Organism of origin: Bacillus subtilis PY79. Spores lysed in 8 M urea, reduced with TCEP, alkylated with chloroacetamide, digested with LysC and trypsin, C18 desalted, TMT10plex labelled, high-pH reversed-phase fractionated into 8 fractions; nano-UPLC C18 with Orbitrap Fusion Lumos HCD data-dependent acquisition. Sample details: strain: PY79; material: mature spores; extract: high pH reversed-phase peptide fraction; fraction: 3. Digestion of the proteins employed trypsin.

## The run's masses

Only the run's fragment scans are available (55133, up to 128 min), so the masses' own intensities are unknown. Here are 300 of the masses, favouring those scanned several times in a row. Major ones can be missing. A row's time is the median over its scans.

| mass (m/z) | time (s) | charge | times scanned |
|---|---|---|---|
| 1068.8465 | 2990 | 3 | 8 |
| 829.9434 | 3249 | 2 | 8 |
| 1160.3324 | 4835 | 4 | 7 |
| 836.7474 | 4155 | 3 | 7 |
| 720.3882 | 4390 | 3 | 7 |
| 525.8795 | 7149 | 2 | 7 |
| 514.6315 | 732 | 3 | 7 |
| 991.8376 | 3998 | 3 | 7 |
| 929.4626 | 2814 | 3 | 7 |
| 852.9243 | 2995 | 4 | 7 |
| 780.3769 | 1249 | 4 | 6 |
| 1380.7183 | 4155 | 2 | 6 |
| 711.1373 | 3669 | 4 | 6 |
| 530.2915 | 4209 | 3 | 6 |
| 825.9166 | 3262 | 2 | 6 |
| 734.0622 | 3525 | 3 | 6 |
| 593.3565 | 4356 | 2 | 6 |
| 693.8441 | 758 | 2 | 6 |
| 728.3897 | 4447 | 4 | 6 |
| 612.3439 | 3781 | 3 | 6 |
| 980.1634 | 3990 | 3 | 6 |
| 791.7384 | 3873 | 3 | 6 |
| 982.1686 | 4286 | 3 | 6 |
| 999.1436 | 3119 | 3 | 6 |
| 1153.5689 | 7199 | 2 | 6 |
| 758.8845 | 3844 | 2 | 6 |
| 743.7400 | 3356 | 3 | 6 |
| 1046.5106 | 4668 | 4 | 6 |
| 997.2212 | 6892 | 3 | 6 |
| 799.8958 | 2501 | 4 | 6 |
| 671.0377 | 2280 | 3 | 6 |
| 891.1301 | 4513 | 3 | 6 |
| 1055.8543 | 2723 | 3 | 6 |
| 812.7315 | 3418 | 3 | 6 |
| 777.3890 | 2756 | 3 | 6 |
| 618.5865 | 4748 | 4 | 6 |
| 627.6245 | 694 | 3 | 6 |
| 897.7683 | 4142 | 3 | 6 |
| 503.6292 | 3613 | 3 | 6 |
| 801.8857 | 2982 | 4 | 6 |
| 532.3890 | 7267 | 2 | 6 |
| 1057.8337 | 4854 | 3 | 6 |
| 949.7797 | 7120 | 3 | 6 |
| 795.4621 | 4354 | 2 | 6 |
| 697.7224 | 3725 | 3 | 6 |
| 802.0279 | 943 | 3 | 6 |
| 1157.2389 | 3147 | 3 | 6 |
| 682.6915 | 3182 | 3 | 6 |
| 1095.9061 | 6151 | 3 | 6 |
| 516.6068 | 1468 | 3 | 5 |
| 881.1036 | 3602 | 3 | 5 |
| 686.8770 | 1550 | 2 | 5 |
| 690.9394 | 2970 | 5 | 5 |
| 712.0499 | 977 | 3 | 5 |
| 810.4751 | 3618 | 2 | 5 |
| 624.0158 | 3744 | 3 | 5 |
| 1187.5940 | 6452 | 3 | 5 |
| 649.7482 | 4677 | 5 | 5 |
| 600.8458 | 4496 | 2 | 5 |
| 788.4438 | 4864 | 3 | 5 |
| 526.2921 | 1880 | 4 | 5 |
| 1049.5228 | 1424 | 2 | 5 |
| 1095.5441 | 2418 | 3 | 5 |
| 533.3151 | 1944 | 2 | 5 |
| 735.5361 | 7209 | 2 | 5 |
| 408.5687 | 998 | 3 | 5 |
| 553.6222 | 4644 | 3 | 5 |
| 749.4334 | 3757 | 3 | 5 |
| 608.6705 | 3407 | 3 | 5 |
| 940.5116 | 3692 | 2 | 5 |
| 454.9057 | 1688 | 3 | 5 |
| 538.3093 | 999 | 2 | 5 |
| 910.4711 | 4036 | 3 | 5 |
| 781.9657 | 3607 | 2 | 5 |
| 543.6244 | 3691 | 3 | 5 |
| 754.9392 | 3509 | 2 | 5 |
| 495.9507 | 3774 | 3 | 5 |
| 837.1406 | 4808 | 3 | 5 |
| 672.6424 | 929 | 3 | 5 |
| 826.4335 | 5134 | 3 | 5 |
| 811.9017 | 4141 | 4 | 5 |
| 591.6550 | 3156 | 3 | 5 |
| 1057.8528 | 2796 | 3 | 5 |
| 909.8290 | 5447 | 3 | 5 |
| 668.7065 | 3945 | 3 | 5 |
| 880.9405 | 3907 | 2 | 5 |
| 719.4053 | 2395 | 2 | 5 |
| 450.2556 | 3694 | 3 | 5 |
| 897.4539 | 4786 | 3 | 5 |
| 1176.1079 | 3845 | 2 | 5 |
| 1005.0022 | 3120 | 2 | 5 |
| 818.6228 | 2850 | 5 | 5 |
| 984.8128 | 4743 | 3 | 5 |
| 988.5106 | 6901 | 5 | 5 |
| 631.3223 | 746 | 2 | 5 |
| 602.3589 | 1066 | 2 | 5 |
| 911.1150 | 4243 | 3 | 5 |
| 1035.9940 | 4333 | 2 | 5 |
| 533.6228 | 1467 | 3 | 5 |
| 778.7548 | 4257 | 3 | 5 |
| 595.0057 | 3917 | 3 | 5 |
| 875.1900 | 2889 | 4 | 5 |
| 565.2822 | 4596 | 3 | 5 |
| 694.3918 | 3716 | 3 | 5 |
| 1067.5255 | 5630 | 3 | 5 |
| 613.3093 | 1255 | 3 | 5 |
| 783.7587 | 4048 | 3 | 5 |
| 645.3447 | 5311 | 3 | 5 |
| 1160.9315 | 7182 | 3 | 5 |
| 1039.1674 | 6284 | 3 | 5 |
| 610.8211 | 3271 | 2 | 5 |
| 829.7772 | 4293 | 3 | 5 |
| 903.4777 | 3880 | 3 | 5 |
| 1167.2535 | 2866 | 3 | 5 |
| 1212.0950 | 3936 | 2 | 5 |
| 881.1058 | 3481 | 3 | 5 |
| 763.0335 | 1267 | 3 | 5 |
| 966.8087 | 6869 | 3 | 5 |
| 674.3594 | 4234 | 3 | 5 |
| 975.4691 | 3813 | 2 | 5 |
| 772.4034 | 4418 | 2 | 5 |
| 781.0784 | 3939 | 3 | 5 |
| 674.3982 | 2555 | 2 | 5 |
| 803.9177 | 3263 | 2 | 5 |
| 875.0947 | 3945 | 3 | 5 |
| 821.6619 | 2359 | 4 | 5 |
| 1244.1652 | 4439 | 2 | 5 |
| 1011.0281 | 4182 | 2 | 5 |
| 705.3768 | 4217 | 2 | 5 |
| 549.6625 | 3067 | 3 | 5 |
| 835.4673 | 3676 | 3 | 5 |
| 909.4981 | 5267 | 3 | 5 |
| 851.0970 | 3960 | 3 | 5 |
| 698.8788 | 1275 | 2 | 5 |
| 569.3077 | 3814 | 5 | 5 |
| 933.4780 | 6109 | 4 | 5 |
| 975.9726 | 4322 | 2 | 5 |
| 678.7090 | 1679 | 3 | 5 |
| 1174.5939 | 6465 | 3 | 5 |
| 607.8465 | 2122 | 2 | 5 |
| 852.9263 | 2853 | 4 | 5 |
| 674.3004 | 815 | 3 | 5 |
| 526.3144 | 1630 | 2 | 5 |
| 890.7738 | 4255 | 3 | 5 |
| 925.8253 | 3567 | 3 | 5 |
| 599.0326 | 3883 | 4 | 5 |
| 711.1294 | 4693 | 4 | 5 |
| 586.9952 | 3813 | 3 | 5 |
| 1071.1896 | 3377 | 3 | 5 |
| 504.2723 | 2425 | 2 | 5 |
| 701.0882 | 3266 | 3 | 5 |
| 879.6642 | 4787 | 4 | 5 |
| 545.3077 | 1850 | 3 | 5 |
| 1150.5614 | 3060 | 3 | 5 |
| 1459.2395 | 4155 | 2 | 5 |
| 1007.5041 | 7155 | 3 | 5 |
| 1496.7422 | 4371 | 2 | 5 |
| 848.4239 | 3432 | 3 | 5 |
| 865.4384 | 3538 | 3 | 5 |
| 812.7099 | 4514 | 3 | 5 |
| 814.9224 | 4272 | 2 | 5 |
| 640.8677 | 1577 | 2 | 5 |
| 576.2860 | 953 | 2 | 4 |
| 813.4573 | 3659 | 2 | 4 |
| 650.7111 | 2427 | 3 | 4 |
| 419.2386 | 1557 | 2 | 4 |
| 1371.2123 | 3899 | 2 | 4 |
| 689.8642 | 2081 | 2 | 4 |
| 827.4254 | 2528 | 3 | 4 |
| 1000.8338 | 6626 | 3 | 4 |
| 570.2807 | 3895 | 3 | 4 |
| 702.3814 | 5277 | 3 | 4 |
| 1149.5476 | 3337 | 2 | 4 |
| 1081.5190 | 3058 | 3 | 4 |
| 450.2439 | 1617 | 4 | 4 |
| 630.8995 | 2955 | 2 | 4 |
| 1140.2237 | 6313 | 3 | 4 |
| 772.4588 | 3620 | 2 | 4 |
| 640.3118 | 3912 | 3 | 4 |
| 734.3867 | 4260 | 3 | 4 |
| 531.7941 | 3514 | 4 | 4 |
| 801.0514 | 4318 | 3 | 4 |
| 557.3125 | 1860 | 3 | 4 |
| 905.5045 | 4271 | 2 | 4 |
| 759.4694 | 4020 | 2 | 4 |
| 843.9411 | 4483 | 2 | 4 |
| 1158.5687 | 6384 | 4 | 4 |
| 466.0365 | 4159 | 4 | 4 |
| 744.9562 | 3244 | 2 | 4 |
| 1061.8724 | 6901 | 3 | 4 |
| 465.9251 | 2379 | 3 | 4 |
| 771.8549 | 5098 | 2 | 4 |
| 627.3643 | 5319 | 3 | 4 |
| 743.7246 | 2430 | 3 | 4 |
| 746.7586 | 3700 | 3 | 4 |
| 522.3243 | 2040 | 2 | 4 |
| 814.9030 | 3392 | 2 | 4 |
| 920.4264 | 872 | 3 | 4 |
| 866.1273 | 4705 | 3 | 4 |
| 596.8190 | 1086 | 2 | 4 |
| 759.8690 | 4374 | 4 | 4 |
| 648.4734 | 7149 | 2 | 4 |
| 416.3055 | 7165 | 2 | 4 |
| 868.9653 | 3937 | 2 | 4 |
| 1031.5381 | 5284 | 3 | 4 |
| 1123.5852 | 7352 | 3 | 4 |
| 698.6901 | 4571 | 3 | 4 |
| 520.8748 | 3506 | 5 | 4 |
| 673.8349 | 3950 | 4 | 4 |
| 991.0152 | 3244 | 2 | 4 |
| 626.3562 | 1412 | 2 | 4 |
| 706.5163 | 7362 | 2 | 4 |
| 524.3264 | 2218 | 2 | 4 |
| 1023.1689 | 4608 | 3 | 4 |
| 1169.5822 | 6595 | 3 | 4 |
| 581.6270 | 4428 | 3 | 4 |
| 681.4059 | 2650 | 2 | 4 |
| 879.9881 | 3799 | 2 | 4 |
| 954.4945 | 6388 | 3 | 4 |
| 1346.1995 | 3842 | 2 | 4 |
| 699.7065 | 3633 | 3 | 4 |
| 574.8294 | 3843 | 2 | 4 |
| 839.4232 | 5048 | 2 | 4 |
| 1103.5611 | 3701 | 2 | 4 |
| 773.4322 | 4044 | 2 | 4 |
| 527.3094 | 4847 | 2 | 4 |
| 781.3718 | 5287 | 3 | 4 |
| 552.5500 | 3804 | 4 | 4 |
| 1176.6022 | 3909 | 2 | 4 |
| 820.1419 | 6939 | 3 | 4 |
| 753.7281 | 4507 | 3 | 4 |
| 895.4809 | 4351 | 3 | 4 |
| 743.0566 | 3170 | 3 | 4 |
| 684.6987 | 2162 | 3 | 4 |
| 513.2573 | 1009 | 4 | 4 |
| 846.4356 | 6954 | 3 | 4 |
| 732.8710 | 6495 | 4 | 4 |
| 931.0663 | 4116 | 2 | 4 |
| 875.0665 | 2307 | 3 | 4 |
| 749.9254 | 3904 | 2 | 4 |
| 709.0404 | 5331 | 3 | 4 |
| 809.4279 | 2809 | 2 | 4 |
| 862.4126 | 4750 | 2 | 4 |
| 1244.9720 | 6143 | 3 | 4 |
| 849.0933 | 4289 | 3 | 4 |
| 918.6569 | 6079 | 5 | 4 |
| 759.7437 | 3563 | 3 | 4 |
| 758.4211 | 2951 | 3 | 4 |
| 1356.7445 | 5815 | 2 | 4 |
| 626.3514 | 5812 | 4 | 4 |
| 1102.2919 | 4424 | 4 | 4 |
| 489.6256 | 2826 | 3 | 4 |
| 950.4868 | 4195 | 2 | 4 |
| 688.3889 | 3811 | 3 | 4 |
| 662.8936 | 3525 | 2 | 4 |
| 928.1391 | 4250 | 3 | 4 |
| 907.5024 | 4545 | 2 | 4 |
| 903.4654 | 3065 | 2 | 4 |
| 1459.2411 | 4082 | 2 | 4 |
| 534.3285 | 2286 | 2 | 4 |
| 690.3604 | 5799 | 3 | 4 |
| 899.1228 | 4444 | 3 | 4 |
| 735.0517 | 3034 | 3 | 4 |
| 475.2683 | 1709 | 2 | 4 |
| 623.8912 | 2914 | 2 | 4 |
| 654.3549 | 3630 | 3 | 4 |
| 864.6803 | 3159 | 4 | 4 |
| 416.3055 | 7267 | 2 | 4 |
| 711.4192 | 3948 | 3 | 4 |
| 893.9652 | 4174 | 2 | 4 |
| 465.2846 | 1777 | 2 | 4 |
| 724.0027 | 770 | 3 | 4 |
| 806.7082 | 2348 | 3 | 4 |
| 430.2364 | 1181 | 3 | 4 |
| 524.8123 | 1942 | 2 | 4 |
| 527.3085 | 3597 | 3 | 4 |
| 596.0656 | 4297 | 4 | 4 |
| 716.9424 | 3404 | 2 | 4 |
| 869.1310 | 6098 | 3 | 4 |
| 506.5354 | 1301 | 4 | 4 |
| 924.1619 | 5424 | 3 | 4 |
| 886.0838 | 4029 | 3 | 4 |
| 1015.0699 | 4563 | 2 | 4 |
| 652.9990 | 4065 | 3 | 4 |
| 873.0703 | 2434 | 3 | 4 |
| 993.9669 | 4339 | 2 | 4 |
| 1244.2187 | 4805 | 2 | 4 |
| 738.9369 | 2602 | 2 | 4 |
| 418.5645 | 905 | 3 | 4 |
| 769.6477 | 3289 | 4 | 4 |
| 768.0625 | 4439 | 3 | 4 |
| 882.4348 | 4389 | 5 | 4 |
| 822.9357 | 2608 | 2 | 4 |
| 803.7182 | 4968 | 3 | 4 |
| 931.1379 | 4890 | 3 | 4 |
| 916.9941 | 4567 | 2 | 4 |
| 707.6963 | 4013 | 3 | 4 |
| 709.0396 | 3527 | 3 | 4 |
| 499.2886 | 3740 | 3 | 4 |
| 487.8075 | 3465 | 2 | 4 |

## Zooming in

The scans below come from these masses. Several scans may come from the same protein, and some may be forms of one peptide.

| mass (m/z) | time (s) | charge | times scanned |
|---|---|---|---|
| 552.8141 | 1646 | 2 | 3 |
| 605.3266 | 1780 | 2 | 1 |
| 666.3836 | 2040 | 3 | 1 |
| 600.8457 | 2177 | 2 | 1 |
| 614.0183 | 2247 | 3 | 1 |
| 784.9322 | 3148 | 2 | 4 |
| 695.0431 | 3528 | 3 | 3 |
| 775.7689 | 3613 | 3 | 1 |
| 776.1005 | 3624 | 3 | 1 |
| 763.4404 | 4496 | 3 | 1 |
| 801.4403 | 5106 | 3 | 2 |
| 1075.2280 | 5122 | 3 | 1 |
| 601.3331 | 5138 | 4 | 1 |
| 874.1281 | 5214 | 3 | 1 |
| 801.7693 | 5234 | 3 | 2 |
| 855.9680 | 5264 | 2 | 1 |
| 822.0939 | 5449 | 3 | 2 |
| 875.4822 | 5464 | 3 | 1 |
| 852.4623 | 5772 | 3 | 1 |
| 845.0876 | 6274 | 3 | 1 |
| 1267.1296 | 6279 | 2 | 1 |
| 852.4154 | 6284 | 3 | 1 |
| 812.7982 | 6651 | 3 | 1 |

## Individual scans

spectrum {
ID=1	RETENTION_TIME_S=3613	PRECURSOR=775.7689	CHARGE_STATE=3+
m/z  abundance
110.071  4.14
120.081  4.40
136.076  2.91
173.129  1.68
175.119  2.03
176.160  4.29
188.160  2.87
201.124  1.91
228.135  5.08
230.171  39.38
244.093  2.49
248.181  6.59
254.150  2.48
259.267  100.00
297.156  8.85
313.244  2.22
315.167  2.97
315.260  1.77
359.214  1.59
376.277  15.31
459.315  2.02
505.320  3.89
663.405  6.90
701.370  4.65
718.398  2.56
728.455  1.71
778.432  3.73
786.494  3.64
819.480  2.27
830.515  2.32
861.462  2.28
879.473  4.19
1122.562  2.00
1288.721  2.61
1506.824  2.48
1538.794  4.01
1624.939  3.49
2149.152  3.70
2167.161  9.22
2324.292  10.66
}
Fragment annotation:
ion	m/z
imm. F	120.081
whole tag	230.171
b1	359.214
y1	376.277
y2	505.320
b4	701.370
b8^2	718.398
y5	819.480
b11^2	861.462
b7	1288.721
b9	1506.824
y10	1624.939
Peptide call: [+229.1629]-ENLDK[+229.1629]ETFASQVEK[+229.1629]
Match confidence: 0.99
Source protein: Disulfide bond formation protein D (bdbD, O32218)

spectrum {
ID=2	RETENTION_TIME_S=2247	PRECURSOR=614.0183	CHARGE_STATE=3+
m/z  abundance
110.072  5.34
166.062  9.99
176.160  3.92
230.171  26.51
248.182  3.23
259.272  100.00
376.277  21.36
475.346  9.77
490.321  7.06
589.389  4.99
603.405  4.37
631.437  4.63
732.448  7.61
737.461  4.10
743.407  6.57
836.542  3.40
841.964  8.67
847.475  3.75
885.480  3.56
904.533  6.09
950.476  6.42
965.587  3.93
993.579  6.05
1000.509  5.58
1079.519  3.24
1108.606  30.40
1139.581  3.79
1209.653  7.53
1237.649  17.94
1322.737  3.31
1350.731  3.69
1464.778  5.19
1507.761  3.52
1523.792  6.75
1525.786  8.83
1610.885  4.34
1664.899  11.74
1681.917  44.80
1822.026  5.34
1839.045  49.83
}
Fragment annotation:
ion	m/z
whole tag	230.171
y1	376.277
y2	490.321
y3	603.405
y4	732.448
a3	836.542
y5	847.475
a4	965.587
b4	993.579
b5	1108.606
y7	1139.581
a6	1209.653
b6	1237.649
a7	1322.737
b7	1350.731
b8	1464.778
Peptide call: [+229.1629]-NK[+229.1629]YEDEINK[+229.1629]
Match confidence: 0.99
Source protein: Keratin, type II cytoskeletal 1 (KRT1, P04264, Homo sapiens) (or a close relative), a common contaminant

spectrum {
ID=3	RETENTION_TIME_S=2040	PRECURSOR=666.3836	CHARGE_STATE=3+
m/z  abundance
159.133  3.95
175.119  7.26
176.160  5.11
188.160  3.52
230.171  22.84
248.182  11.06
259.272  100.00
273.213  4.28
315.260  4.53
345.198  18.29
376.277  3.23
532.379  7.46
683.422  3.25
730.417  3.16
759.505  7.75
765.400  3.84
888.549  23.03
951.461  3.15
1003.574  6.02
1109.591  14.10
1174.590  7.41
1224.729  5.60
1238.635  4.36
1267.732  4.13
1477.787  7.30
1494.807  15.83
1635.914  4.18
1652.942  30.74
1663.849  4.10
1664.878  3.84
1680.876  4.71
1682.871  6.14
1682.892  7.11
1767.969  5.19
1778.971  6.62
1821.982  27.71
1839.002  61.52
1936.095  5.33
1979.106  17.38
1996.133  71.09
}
Fragment annotation:
ion	m/z
y1	175.119
whole tag	230.171
b1	345.198
y2	532.379
y4	759.505
internal K[+229.1629]YED	765.400
y5	888.549
y6	1003.574
b5	1109.591
b6	1238.635
y9-17	1635.914
y9	1652.942
Peptide call: [+229.1629]-N[+0.9840]K[+229.1629]YEDEINK[+229.1629]R
Match confidence: 0.99
Source protein: Keratin, type II cytoskeletal 1 (KRT1, P04264, Homo sapiens) (or a close relative), a common contaminant

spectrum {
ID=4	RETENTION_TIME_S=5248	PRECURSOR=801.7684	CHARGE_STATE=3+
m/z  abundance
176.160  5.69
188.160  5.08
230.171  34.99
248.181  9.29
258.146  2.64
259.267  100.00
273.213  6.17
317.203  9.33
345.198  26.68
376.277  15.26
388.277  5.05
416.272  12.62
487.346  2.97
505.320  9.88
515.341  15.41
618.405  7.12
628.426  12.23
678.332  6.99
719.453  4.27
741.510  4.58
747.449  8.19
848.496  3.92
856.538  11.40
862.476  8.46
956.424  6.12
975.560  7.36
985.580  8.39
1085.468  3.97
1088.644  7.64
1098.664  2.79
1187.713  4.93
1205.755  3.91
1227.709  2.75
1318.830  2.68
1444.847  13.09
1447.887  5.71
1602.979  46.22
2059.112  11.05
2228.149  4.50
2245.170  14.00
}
Fragment annotation:
ion	m/z
whole tag	230.171
a1	317.203
b1	345.198
y1	376.277
y2	505.320
y3	618.405
b4	678.332
y4	719.453
y5	848.496
b6	956.424
b7	1085.468
y6	1205.755
y7	1318.830
y8	1447.887
y13	2059.112
Peptide call: [+229.1629]-N[+0.9840]FAN[+0.9840]YDEIK[+229.1629]ETIEK[+229.1629]
Match confidence: 0.99
Source protein: a variant or close relative of Disulfide bond formation protein D (bdbD, O32218)

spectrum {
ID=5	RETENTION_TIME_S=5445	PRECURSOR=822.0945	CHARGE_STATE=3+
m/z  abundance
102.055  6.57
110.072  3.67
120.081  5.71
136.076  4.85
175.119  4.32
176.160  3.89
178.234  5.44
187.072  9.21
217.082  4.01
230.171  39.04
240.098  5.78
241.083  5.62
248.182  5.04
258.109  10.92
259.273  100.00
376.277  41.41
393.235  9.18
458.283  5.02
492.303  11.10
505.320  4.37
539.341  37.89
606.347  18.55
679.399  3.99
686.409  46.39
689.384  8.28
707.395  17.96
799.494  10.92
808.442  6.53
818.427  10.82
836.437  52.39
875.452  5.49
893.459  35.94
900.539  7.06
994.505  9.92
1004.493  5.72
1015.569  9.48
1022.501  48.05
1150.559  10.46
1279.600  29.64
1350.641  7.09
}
Fragment annotation:
ion	m/z
imm. E	102.055
imm. F	120.081
imm. Y	136.076
internal EG	187.072
internal DT	217.082
whole tag	230.171
internal EQ-18	240.098
internal EQ	258.109
y1	376.277
b1	393.235
b2	492.303
y2	539.341
b3	606.347
a4	679.399
y3	686.409
b4-18	689.384
b4	707.395
y4	799.494
a5	808.442
b5-18	818.427
b5	836.437
b6-18	875.452
b6	893.459
y5	900.539
a7	994.505
b7-18	1004.493
y6	1015.569
b7	1022.501
b8	1150.559
b9	1279.600
b10	1350.641
Peptide call: [+229.1629]-YVNTEGEQEAVDTLFYK[+229.1629]
Match confidence: 0.99
Source protein: 3-isopropylmalate dehydrogenase (leuB, P05645)

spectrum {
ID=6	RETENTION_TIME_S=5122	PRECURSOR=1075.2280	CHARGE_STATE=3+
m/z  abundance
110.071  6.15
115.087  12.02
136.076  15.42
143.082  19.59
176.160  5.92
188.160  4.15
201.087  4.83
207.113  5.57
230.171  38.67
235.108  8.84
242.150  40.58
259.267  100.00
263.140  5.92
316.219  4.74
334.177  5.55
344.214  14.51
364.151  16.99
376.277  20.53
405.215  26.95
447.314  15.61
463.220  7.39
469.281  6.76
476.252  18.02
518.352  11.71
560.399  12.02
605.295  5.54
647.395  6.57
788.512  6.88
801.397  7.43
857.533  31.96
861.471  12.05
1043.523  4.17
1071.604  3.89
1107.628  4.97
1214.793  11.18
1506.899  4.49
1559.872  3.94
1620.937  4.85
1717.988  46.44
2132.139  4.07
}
Fragment annotation: -
Peptide call: no confident match
Seems to contain ions of: [+229.1629]-NPSSGEIEGFDIDIAK[+229.1629] (2+, m/z 1075.57): y1 376.277, y2 447.314, y3 560.399, y5 788.512, b6 801.397, b8 1043.523, y8 1107.628

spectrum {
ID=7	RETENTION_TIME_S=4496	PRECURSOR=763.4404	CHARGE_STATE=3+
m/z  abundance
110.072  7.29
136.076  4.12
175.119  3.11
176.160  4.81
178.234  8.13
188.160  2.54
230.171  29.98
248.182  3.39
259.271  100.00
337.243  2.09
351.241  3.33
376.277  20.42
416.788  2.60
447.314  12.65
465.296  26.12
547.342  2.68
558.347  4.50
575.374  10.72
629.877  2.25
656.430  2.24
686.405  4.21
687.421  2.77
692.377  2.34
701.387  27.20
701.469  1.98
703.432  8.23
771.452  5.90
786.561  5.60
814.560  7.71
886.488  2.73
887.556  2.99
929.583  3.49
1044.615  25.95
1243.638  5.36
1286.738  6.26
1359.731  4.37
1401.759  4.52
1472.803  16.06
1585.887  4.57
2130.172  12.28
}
Fragment annotation:
ion	m/z
whole tag	230.171
b2^2	351.241
y1	376.277
y2	447.314
b4^2	465.296
y3-17	558.347
y3	575.374
y4-17	686.405
b8-18^2	692.377
b8^2	701.387
b2	701.469
y4	703.432
a3	786.561
b3	814.560
y6	887.556
b4	929.583
b5	1044.615
b7	1286.738
y10	1359.731
b8	1401.759
b9	1472.803
b10	1585.887
Peptide call: [+229.1629]-NK[+229.1629]LN[+0.9840]DLEDALQQAK[+229.1629]
Match confidence: 0.99
Source protein: Keratin, type II cytoskeletal 1 (KRT1, P04264, Homo sapiens) (or a close relative), a common contaminant

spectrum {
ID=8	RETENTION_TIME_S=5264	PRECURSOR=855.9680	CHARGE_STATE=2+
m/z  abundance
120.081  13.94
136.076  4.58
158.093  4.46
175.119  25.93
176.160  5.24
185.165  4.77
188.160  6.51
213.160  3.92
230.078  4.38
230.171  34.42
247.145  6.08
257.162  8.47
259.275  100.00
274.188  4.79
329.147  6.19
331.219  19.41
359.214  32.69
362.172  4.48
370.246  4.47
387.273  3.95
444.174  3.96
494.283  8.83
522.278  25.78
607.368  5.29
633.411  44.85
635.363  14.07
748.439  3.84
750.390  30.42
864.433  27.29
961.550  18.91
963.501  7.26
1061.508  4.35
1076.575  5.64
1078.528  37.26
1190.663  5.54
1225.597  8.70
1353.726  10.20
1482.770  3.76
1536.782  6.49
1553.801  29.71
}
Fragment annotation:
ion	m/z
imm. F	120.081
imm. Y	136.076
y1-17	158.093
y1	175.119
internal VI-28	185.165
internal VI	213.160
internal DN	230.078
whole tag	230.171
internal FV	247.145
y2-17	257.162
y2	274.188
internal DNV	329.147
a1	331.219
b1	359.214
internal VDF	362.172
y3-17	370.246
y3	387.273
internal DNVD	444.174
a2	494.283
b2	522.278
a3	607.368
y5	633.411
b3	635.363
y6	748.439
b4	750.390
b5	864.433
y8	961.550
b6	963.501
b7-17	1061.508
y9	1076.575
b7	1078.528
b8	1225.597
Peptide call: [+229.1629]-EYIDNVDFVIVR
Match confidence: 0.99
Source protein: 3-isopropylmalate dehydrogenase (leuB, P05645)

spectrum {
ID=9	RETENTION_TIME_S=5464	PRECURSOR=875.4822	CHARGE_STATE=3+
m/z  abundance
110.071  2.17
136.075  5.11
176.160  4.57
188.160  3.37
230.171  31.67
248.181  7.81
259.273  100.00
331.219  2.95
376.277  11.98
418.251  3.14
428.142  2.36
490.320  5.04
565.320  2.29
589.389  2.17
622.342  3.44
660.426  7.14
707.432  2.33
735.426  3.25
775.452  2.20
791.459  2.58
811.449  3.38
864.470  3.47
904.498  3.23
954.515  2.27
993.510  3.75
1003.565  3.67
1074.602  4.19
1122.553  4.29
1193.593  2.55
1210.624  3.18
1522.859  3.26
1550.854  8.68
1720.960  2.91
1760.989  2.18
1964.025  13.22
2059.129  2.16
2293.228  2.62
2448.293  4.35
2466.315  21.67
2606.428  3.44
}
Fragment annotation:
ion	m/z
whole tag	230.171
b1	331.219
y1	376.277
b2	418.251
y2	490.320
b3	565.320
y3	589.389
b4	622.342
y4	660.426
y9-18^2	707.432
b5	735.426
y5	775.452
b11^2	811.449
b6	864.470
y6	904.498
b7	993.510
y7	1003.565
y8	1074.602
b8	1122.553
b9	1193.593
a10	1522.859
b10	1550.854
b12	1720.960
y12	1760.989
Peptide call: [+229.1629]-TSFGLEEEAK[+229.1629]AVEDAVNK[+229.1629]
Match confidence: 0.99
Source protein: 3-isopropylmalate dehydrogenase (leuB, P05645)

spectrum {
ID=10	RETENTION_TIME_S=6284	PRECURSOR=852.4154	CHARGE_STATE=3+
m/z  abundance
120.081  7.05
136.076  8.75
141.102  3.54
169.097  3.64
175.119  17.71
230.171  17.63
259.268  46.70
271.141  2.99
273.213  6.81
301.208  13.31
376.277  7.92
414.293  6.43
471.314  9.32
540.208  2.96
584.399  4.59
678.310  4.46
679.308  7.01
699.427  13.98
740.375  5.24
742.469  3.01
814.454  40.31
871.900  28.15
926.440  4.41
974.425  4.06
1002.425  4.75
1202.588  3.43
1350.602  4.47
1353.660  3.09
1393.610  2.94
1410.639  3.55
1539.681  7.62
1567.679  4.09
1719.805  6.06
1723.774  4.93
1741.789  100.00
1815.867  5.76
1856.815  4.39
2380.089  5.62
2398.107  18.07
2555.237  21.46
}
Fragment annotation:
ion	m/z
imm. F	120.081
imm. Y	136.076
internal PA-28	141.102
internal PA	169.097
y1	175.119
whole tag	230.171
a1	273.213
b1	301.208
b2	414.293
b3	471.314
internal PAYGE[+21.9819]	540.208
b4	584.399
b5	699.427
y6	740.375
b6	814.454
y8	926.440
y10	1202.588
b11	1353.660
y12-17	1393.610
y12	1410.639
y15-18	1723.774
y15	1741.789
b15	1815.867
y16	1856.815
precursor	2555.237
Peptide call: [+229.1629]-ALGIDDPAYGEYLGEFFAAER with a sodium ion in place of a proton (+21.982 Da) (unlocalised)
Match confidence: 0.90
Source protein: Phosphoserine phosphatase (serB, P94512)

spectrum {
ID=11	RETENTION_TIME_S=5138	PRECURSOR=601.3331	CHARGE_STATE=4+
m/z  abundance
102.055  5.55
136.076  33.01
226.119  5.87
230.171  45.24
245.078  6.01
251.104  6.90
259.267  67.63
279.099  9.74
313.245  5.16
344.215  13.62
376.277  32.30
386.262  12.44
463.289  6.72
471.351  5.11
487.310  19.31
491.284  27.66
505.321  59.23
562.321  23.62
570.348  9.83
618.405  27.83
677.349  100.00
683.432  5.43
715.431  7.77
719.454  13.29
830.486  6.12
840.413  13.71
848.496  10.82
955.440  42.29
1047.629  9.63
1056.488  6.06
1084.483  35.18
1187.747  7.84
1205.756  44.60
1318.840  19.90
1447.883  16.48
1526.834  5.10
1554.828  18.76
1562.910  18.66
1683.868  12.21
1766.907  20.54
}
Fragment annotation:
ion	m/z
imm. E	102.055
imm. Y	136.076
whole tag	230.171
internal DE	245.078
internal DY-28	251.104
internal DY	279.099
b1	344.215
y1	376.277
a2	463.289
internal IK[+229.1629]	471.351
y2-18	487.310
b2	491.284
y2	505.321
b3	562.321
y3	618.405
b4	677.349
y4	719.454
y5-18	830.486
b5	840.413
y5	848.496
b6	955.440
a7	1056.488
b7	1084.483
y6-18	1187.747
y6	1205.756
y7	1318.840
y8	1447.883
a9	1526.834
b9	1554.828
y9	1562.910
b10	1683.868
b11-18	1766.907
Peptide call: [+229.1629]-NFADYDEIK[+229.1629]ETIEK[+229.1629]
Match confidence: 0.99
Source protein: Disulfide bond formation protein D (bdbD, O32218)

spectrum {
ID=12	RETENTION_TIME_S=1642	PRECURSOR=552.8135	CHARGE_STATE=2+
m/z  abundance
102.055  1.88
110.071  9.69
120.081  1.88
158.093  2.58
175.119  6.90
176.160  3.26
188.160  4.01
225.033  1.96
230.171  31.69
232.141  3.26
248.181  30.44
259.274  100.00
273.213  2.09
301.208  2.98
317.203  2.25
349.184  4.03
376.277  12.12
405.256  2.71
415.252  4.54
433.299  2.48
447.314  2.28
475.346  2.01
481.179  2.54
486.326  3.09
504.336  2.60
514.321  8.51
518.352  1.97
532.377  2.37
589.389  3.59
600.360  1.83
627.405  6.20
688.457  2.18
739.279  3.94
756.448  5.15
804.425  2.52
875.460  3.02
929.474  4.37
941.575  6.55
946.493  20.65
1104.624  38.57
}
Fragment annotation:
ion	m/z
imm. E	102.055
y1-17	158.093
y1	175.119
whole tag	230.171
a1	273.213
b1	301.208
y3	349.184
b2	415.252
a3	486.326
b3	514.321
b4	627.405
b5	756.448
y7	804.425
precursor	1104.624
Peptide call: [+229.1629]-ANVLESSR
Match confidence: 0.90
Source protein: 3-isopropylmalate dehydrogenase (leuB, P05645)

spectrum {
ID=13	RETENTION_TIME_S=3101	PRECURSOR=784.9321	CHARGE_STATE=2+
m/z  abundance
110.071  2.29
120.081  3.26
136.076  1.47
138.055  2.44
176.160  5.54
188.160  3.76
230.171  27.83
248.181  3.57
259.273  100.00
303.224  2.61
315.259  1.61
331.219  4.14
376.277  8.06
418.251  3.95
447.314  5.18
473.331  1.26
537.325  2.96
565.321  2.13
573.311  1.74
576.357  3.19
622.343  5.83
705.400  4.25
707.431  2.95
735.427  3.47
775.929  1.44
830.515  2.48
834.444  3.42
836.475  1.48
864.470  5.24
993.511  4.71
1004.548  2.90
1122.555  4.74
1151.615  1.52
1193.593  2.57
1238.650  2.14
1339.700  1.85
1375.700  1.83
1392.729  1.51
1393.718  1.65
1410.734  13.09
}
Compared with scan 9, the neutral mass is about 1055.58 Da lighter. The peaks in common include scan 9's b3, b4, b5, b6, b7, b8, b9 and y1. Shifted by that mass: scan 9's y12 to 705.400 (y4 here).
Fragment annotation:
ion	m/z
imm. F	120.081
whole tag	230.171
a1	303.224
b1	331.219
y1	376.277
b2	418.251
y2	447.314
a3	537.325
b3	565.321
y3	576.357
b4	622.343
y4	705.400
a5	707.431
b5	735.427
precursor-18^2	775.929
y5	834.444
a6	836.475
b6	864.470
b7	993.511
y7	1004.548
b8	1122.555
y8	1151.615
b9	1193.593
y9	1238.650
Peptide call: [+229.1629]-TSFGLEEEAK[+229.1629]
Match confidence: 0.99
Source protein: 3-isopropylmalate dehydrogenase (leuB, P05645)

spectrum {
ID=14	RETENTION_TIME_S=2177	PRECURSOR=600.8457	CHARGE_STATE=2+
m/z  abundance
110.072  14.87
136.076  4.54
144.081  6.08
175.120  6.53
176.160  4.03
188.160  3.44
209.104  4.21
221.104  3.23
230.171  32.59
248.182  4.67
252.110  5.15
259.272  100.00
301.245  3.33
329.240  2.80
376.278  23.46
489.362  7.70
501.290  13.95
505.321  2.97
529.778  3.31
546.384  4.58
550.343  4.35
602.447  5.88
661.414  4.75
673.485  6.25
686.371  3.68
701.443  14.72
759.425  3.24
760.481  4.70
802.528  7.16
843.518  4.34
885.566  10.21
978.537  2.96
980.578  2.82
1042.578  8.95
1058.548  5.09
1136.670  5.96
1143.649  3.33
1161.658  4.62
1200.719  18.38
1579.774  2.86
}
Fragment annotation:
ion	m/z
y1	175.120
whole tag	230.171
a1	301.245
b1	329.240
b4	686.371
Peptide call: [+229.1629]-VENNIGGIR
Match confidence: 0.90
Source protein: Uncharacterized ABC transporter ATP-binding protein YwjA (ywjA, P45861)

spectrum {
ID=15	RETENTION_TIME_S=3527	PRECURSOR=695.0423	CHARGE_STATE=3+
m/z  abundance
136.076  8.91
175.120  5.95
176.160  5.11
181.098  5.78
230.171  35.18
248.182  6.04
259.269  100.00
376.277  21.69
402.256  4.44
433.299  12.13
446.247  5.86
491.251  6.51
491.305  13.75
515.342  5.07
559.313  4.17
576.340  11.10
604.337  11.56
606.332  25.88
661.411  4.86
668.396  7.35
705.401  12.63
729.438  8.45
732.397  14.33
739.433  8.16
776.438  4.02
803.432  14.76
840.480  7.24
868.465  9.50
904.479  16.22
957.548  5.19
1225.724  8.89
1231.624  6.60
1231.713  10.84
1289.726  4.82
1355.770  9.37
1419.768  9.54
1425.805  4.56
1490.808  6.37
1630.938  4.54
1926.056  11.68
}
Fragment annotation:
ion	m/z
imm. Y	136.076
whole tag	230.171
y1	376.277
b2	491.251
y2	491.305
a3	576.340
b3	604.337
y3	606.332
b4-64	668.396
y4	705.401
b4	732.397
b5-64	739.433
b5	803.432
b6-64	840.480
y5	868.465
b6	904.479
Peptide call: [+229.1629]-M[+15.9949]NIQATPTIYVN[+0.9840]DK[+229.1629]
Match confidence: 0.99
Source protein: Disulfide bond formation protein D (bdbD, O32218)

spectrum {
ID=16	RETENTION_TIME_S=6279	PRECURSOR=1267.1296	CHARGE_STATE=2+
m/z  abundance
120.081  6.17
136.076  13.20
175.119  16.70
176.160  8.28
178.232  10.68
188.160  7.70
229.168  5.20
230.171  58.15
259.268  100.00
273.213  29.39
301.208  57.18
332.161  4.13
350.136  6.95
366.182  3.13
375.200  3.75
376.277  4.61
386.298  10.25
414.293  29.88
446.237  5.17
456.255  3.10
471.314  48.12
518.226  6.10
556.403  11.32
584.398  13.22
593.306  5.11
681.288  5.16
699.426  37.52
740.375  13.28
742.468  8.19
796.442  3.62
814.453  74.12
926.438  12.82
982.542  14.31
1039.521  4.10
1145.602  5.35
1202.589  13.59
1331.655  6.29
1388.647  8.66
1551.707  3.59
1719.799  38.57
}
Against scan 10, this peptide measures about 21.98 Da lighter. Recurring here: that scan's b3, b4, b5, b6, y1, y6, y8 and y10. Moved by the same mass: scan 10's y12 to 1388.647, y15 to 1719.799.
Fragment annotation:
ion	m/z
imm. F	120.081
imm. Y	136.076
y1	175.119
whole tag	230.171
a1	273.213
b1	301.208
internal PAY	332.161
internal YGE	350.136
internal FFA	366.182
y3	375.200
a2	386.298
b2	414.293
y4	446.237
b3	471.314
internal PAYGE	518.226
a4	556.403
b4	584.398
y5	593.306
internal PAYGEY	681.288
b5	699.426
y6	740.375
b6-18	796.442
b6	814.453
y8	926.438
b8	982.542
y9	1039.521
b9	1145.602
y10	1202.589
y12	1388.647
y13	1551.707
y15	1719.799
Peptide call: [+229.1629]-ALGIDDPAYGEYLGEFFAAER
Match confidence: 0.99
Source protein: Phosphoserine phosphatase (serB, P94512)

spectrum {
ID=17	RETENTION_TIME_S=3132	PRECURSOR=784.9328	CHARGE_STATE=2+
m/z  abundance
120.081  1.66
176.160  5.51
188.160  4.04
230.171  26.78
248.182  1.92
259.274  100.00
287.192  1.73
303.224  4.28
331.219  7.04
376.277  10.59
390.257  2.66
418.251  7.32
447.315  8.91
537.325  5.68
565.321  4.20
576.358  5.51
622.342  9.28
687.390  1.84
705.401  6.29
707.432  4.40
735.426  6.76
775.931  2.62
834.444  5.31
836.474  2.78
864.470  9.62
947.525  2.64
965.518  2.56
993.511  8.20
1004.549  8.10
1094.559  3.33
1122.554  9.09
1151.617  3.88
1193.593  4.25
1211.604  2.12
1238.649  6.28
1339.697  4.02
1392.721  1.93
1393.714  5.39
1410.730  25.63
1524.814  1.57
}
The same precursor as scan 13. Shared peaks include that scan's y1, y2, y3, y4, y5, y7, y8 and y9.
Fragment annotation:
ion	m/z
imm. F	120.081
whole tag	230.171
a1	303.224
b1	331.219
y1	376.277
a2	390.257
b2	418.251
y2	447.315
a3	537.325
b3	565.321
y3	576.358
b4	622.342
y4-18	687.390
y4	705.401
a5	707.432
b5	735.426
precursor-18^2	775.931
y5	834.444
a6	836.474
b6	864.470
y6	947.525
a7	965.518
b7	993.511
y7	1004.549
a8	1094.559
b8	1122.554
y8	1151.617
b9	1193.593
y9	1238.649
Peptide call: [+229.1629]-TSFGLEEEAK[+229.1629]
Match confidence: 0.99
Source protein: 3-isopropylmalate dehydrogenase (leuB, P05645)

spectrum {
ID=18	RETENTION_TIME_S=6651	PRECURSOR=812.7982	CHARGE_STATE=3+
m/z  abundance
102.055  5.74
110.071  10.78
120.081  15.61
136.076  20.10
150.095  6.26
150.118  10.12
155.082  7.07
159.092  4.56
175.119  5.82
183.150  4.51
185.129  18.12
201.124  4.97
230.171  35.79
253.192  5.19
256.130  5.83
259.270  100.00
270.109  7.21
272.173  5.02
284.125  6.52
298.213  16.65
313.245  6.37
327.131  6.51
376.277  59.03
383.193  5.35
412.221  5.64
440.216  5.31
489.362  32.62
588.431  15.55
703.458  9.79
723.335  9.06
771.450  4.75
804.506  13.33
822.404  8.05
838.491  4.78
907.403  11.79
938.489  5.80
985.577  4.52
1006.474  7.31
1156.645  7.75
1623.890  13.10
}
Fragment annotation:
ion	m/z
imm. E	102.055
b2	185.129
whole tag	230.171
internal PGD	270.109
internal GPE	284.125
b3	298.213
internal PGDG	327.131
y1	376.277
internal LPGD	383.193
internal PGDGI	440.216
y2	489.362
y3	588.431
y4	703.458
y5	804.506
Peptide call: IALLPGDGIGPEVLESATDVLK[+229.1629]
Match confidence: 0.90
Source protein: 3-isopropylmalate dehydrogenase (leuB, P05645)

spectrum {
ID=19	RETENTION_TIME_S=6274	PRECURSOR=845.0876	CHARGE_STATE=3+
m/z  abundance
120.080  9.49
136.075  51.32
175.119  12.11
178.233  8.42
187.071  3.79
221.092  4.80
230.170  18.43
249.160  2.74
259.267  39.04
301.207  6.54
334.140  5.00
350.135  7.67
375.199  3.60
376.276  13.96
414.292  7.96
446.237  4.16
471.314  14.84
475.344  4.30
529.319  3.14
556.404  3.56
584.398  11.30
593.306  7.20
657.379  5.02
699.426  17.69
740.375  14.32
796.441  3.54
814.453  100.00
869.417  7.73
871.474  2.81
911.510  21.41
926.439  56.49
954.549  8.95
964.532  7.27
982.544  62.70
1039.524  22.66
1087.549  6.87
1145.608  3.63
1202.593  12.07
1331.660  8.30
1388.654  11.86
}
Same neutral mass as scan 16, at another charge and at about the same time. Recurring here: scan 16's y3, y4, y5, y6, y8, y9, y10 and y12.
Fragment annotation:
ion	m/z
imm. F	120.080
imm. Y	136.075
y1	175.119
internal GE	187.071
internal YG	221.092
whole tag	230.170
b1	301.207
internal GEF	334.140
internal YGE	350.135
y3	375.199
b2	414.292
y4	446.237
b3	471.314
a4	556.404
b4	584.398
y5	593.306
b5	699.426
y6	740.375
b6-18	796.441
b6	814.453
y7	869.417
b7	911.510
y8	926.439
a8	954.549
b8-18	964.532
b8	982.544
y9	1039.524
b9	1145.608
y10	1202.593
b11	1331.660
y12	1388.654
Peptide call: [+229.1629]-ALGIDDPAYGEYLGEFFAAER
Match confidence: 0.99
Source protein: Phosphoserine phosphatase (serB, P94512)

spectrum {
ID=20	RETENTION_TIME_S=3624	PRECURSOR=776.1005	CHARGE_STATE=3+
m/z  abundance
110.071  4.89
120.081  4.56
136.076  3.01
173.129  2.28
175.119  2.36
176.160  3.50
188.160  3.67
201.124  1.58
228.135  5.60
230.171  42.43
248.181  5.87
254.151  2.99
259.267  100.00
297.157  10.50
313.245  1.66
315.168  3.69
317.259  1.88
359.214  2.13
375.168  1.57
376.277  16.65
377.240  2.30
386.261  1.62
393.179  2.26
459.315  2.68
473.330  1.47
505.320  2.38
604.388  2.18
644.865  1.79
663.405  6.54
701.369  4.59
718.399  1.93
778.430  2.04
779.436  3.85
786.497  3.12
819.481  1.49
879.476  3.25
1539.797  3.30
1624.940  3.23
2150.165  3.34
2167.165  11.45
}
Fragment annotation:
ion	m/z
imm. F	120.081
whole tag	230.171
b1	359.214
y1	376.277
y2	505.320
y3	604.388
b7^2	644.865
b4	701.369
b8^2	718.399
y5	819.481
y10	1624.940
Peptide call: [+229.1629]-ENLDK[+229.1629]ETFASQVEK[+229.1629] as its M+1 isotope
Match confidence: 0.90
Source protein: Disulfide bond formation protein D (bdbD, O32218)

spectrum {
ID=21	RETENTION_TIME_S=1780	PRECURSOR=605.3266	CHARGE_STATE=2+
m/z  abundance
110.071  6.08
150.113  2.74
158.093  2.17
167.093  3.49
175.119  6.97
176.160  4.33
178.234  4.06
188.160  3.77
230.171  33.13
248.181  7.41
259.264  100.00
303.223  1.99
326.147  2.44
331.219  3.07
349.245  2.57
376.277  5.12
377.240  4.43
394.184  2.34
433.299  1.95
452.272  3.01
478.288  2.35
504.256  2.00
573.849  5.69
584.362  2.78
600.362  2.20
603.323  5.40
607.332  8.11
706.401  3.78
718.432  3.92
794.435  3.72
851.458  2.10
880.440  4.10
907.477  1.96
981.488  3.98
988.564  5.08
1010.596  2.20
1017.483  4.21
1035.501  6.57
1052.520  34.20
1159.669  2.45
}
Fragment annotation:
ion	m/z
y1-17	158.093
y1	175.119
whole tag	230.171
a1	303.223
b1	331.219
b2	478.288
y5	504.256
y6	603.323
b3	607.332
b4	706.401
b7	907.477
Peptide call: [+229.1629]-TFEVSGGQR
Match confidence: 0.90
Source protein: ABC transporter ATP-binding protein YxdL (yxdL, P42423)

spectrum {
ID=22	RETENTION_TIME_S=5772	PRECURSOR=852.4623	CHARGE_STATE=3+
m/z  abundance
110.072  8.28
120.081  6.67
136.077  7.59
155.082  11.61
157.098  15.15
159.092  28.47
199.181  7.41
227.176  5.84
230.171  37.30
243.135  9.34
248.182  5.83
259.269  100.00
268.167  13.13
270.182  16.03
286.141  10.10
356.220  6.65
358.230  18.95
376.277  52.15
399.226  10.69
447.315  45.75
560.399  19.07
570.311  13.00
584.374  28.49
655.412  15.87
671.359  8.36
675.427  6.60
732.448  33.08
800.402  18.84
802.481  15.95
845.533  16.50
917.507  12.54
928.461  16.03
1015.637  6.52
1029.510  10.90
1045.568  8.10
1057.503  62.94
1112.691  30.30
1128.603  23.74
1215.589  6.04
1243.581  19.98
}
Fragment annotation:
ion	m/z
internal PG	155.082
imm. W	159.092
internal LL-28	199.181
internal LL	227.176
whole tag	230.171
internal PGL	268.167
internal LGD	286.141
b1	358.230
y1	376.277
internal LLGD	399.226
y2	447.315
y3	560.399
b3	570.311
b4	671.359
y4	675.427
y5	732.448
b5	800.402
y6	845.533
b6	928.461
y8	1015.637
a7	1029.510
b7	1057.503
y9	1112.691
a8	1215.589
b8	1243.581
Peptide call: [+229.1629]-QPDTEQEWVTPGLLGDLAK[+229.1629]
Match confidence: 0.99
Source protein: Disulfide bond formation protein D (bdbD, O32218)

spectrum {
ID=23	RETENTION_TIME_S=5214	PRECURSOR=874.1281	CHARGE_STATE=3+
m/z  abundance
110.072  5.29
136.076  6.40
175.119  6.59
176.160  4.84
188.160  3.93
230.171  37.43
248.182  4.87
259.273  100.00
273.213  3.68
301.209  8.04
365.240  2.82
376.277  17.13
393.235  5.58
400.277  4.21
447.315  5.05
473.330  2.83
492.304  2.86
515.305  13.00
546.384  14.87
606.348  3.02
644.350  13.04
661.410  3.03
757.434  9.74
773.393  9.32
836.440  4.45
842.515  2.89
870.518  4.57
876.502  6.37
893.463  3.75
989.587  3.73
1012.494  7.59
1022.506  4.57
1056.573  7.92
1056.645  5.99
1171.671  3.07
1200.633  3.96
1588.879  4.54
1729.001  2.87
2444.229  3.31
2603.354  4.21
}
Relative to scan 5, this peptide measures about 156.10 Da heavier. The peaks in common include that scan's b1, b2, b3, b5, b6 and b7. Shifted by that mass: that scan's y3 to 842.515 (y4 here), y5 to 1056.645 (y6 here), y6 to 1171.671 (y7 here).
Fragment annotation:
ion	m/z
imm. Y	136.076
y1	175.119
whole tag	230.171
a1	365.240
b1	393.235
b2	492.304
b3	606.348
b5	836.440
y4	842.515
b6	893.463
b7	1022.506
y6	1056.645
y7	1171.671
Peptide call: [+229.1629]-YVNTEGEQEAVDTLFYK[+229.1629]R
Match confidence: 0.90
Source protein: 3-isopropylmalate dehydrogenase (leuB, P05645)

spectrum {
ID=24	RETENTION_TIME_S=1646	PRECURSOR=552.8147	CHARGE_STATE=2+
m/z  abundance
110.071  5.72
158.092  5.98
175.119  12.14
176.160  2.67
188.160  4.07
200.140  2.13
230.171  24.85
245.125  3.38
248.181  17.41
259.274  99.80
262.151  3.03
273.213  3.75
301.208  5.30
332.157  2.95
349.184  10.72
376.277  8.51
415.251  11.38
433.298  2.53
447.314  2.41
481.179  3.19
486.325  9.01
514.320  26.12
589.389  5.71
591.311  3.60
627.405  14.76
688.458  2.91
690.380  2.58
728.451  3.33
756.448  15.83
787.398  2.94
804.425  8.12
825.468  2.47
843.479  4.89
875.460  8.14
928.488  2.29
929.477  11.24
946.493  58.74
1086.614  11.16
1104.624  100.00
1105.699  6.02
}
The same precursor as scan 12 and at about the same time. Shared peaks include that scan's b1, b2, b3, b4, b5, y1, y3 and y7.
Fragment annotation:
ion	m/z
y1-17	158.092
y1	175.119
whole tag	230.171
y2-17	245.125
y2	262.151
a1	273.213
b1	301.208
y3-17	332.157
y3	349.184
b2	415.251
a3	486.325
b3	514.320
y5	591.311
b4	627.405
y6	690.380
a5	728.451
b5	756.448
y7-17	787.398
y7	804.425
b6-18	825.468
b6	843.479
precursor	1104.624
Peptide call: [+229.1629]-ANVLESSR
Match confidence: 0.99
Source protein: 3-isopropylmalate dehydrogenase (leuB, P05645)

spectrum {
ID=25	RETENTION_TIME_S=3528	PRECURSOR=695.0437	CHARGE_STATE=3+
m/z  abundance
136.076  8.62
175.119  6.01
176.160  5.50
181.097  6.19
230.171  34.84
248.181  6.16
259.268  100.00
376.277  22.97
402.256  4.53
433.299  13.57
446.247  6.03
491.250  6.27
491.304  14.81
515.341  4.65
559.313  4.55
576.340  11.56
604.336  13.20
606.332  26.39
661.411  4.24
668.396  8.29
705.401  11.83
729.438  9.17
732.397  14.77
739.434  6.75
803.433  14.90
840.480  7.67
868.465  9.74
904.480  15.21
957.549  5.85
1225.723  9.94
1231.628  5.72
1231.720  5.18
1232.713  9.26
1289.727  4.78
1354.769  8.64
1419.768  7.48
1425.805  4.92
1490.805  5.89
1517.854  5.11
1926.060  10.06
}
The same precursor as scan 15 and at about the same time. Recurring here: that scan's b4, b5, b6, y1, y2, y3, y4 and y5.
Fragment annotation:
ion	m/z
imm. Y	136.076
whole tag	230.171
y1	376.277
b2	491.250
y2	491.304
a3	576.340
b3	604.336
y3	606.332
b4-64	668.396
y4	705.401
b4	732.397
b5-64	739.434
b5	803.433
b6-64	840.480
y5	868.465
b6	904.480
Peptide call: [+229.1629]-M[+15.9949]NIQATPTIYVN[+0.9840]DK[+229.1629]
Match confidence: 0.99
Source protein: Disulfide bond formation protein D (bdbD, O32218)

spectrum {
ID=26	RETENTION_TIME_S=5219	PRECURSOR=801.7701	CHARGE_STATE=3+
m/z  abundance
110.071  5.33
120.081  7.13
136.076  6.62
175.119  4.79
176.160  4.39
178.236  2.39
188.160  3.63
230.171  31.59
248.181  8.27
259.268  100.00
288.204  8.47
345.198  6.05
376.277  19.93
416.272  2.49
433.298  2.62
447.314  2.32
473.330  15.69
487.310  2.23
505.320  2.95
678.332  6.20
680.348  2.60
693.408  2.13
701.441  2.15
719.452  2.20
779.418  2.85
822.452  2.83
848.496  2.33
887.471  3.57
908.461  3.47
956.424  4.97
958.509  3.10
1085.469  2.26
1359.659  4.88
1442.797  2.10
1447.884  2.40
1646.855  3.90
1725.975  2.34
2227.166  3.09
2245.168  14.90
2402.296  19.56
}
The same precursor as scan 4 and at about the same time. Shared peaks include that scan's b4, b6, b7, y1, y2, y4, y5 and y8.
Fragment annotation:
ion	m/z
imm. F	120.081
imm. Y	136.076
whole tag	230.171
b1	345.198
y1	376.277
y2-18	487.310
y2	505.320
b4	678.332
y4-18	701.441
y4	719.452
y5	848.496
b6	956.424
b7	1085.469
y8	1447.884
y10	1725.975
Peptide call: [+229.1629]-N[+0.9840]FAN[+0.9840]YDEIK[+229.1629]ETIEK[+229.1629]
Match confidence: 0.99
Source protein: a variant or close relative of Disulfide bond formation protein D (bdbD, O32218)

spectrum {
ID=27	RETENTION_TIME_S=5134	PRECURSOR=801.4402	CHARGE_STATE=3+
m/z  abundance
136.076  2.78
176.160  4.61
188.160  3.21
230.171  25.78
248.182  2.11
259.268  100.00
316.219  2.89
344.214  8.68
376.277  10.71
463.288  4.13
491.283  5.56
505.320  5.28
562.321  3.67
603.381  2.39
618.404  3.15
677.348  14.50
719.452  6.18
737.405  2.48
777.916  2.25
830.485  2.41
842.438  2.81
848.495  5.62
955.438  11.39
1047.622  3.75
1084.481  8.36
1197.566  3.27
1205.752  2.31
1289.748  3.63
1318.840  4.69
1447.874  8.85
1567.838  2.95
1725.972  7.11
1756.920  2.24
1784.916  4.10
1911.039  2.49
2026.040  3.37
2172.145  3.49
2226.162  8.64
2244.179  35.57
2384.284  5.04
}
Same neutral mass as scan 11, in a different charge state and at about the same time. Shared peaks include that scan's y1, y2, y3, y4, y5, y6, y7 and y8.
Fragment annotation:
ion	m/z
imm. Y	136.076
whole tag	230.171
a1	316.219
b1	344.214
y1	376.277
a2	463.288
b2	491.283
y2	505.320
b3	562.321
y6^2	603.381
y3	618.404
b4	677.348
y4	719.452
b9^2	777.916
y5-18	830.485
b10^2	842.438
y5	848.495
b6	955.438
b7	1084.481
b8	1197.566
y6	1205.752
y7	1318.840
y8	1447.874
y10	1725.972
a11	1756.920
b11	1784.916
Peptide call: [+229.1629]-NFADYDEIK[+229.1629]ETIEK[+229.1629]
Match confidence: 0.99
Source protein: Disulfide bond formation protein D (bdbD, O32218)

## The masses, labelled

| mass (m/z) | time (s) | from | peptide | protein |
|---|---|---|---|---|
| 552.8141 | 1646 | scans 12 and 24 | [+229.1629]-ANVLESSR | leuB |
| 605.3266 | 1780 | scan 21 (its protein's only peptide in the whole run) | [+229.1629]-TFEVSGGQR | yxdL (rests on one peptide) |
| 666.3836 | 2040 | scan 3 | [+229.1629]-N[+0.9840]K[+229.1629]YEDEINK[+229.1629]R | KRT1 of Homo sapiens (or a close relative), a contaminant |
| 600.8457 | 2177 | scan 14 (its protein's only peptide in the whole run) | [+229.1629]-VENNIGGIR | ywjA (rests on one peptide) |
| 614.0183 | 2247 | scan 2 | [+229.1629]-NK[+229.1629]YEDEINK[+229.1629] | KRT1 of Homo sapiens (or a close relative), a contaminant |
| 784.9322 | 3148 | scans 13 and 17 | [+229.1629]-TSFGLEEEAK[+229.1629] | leuB |
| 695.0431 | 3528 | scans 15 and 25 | [+229.1629]-M[+15.9949]NIQATPTIYVN[+0.9840]DK[+229.1629] | bdbD |
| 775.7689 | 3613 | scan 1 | [+229.1629]-ENLDK[+229.1629]ETFASQVEK[+229.1629] | bdbD |
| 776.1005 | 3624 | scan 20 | [+229.1629]-ENLDK[+229.1629]ETFASQVEK[+229.1629] as its M+1 isotope | bdbD |
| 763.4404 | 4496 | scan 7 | [+229.1629]-NK[+229.1629]LN[+0.9840]DLEDALQQAK[+229.1629] | KRT1 of Homo sapiens (or a close relative), a contaminant |
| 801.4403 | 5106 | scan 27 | [+229.1629]-NFADYDEIK[+229.1629]ETIEK[+229.1629] | bdbD |
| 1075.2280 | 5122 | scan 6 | not assigned | - |
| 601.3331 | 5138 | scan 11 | [+229.1629]-NFADYDEIK[+229.1629]ETIEK[+229.1629] | bdbD |
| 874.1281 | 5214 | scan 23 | [+229.1629]-YVNTEGEQEAVDTLFYK[+229.1629]R | leuB |
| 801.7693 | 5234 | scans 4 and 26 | [+229.1629]-N[+0.9840]FAN[+0.9840]YDEIK[+229.1629]ETIEK[+229.1629] | a variant or close relative of bdbD |
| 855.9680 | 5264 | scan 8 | [+229.1629]-EYIDNVDFVIVR | leuB |
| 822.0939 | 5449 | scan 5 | [+229.1629]-YVNTEGEQEAVDTLFYK[+229.1629] | leuB |
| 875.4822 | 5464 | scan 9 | [+229.1629]-TSFGLEEEAK[+229.1629]AVEDAVNK[+229.1629] | leuB |
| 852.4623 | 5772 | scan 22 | [+229.1629]-QPDTEQEWVTPGLLGDLAK[+229.1629] | bdbD |
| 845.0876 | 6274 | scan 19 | [+229.1629]-ALGIDDPAYGEYLGEFFAAER | serB |
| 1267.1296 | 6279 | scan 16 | [+229.1629]-ALGIDDPAYGEYLGEFFAAER | serB |
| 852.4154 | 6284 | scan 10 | [+229.1629]-ALGIDDPAYGEYLGEFFAAER plus a sodium ion in place of a proton (+21.982 Da), site not determined | serB |
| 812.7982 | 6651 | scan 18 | IALLPGDGIGPEVLESATDVLK[+229.1629] | leuB |

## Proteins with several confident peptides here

- Scans 1, 4, 11, 15, 20, 22, 25, 26 and 27: 5 peptides of Disulfide bond formation protein D (bdbD, O32218) or of its close relatives.
- Scans 2, 3 and 7: 3 peptides of Keratin, type II cytoskeletal 1 (KRT1, P04264, Homo sapiens), a common contaminant. These scans cover residues 268-277 and 442-455 of its 644 residues.
- Scans 5, 8, 9, 12, 13, 17, 18, 23 and 24: 7 peptides of 3-isopropylmalate dehydrogenase (leuB, P05645). These scans cover residues 5-26, 123-134, 149-166, 193-200 and 308-325 of its 365 residues.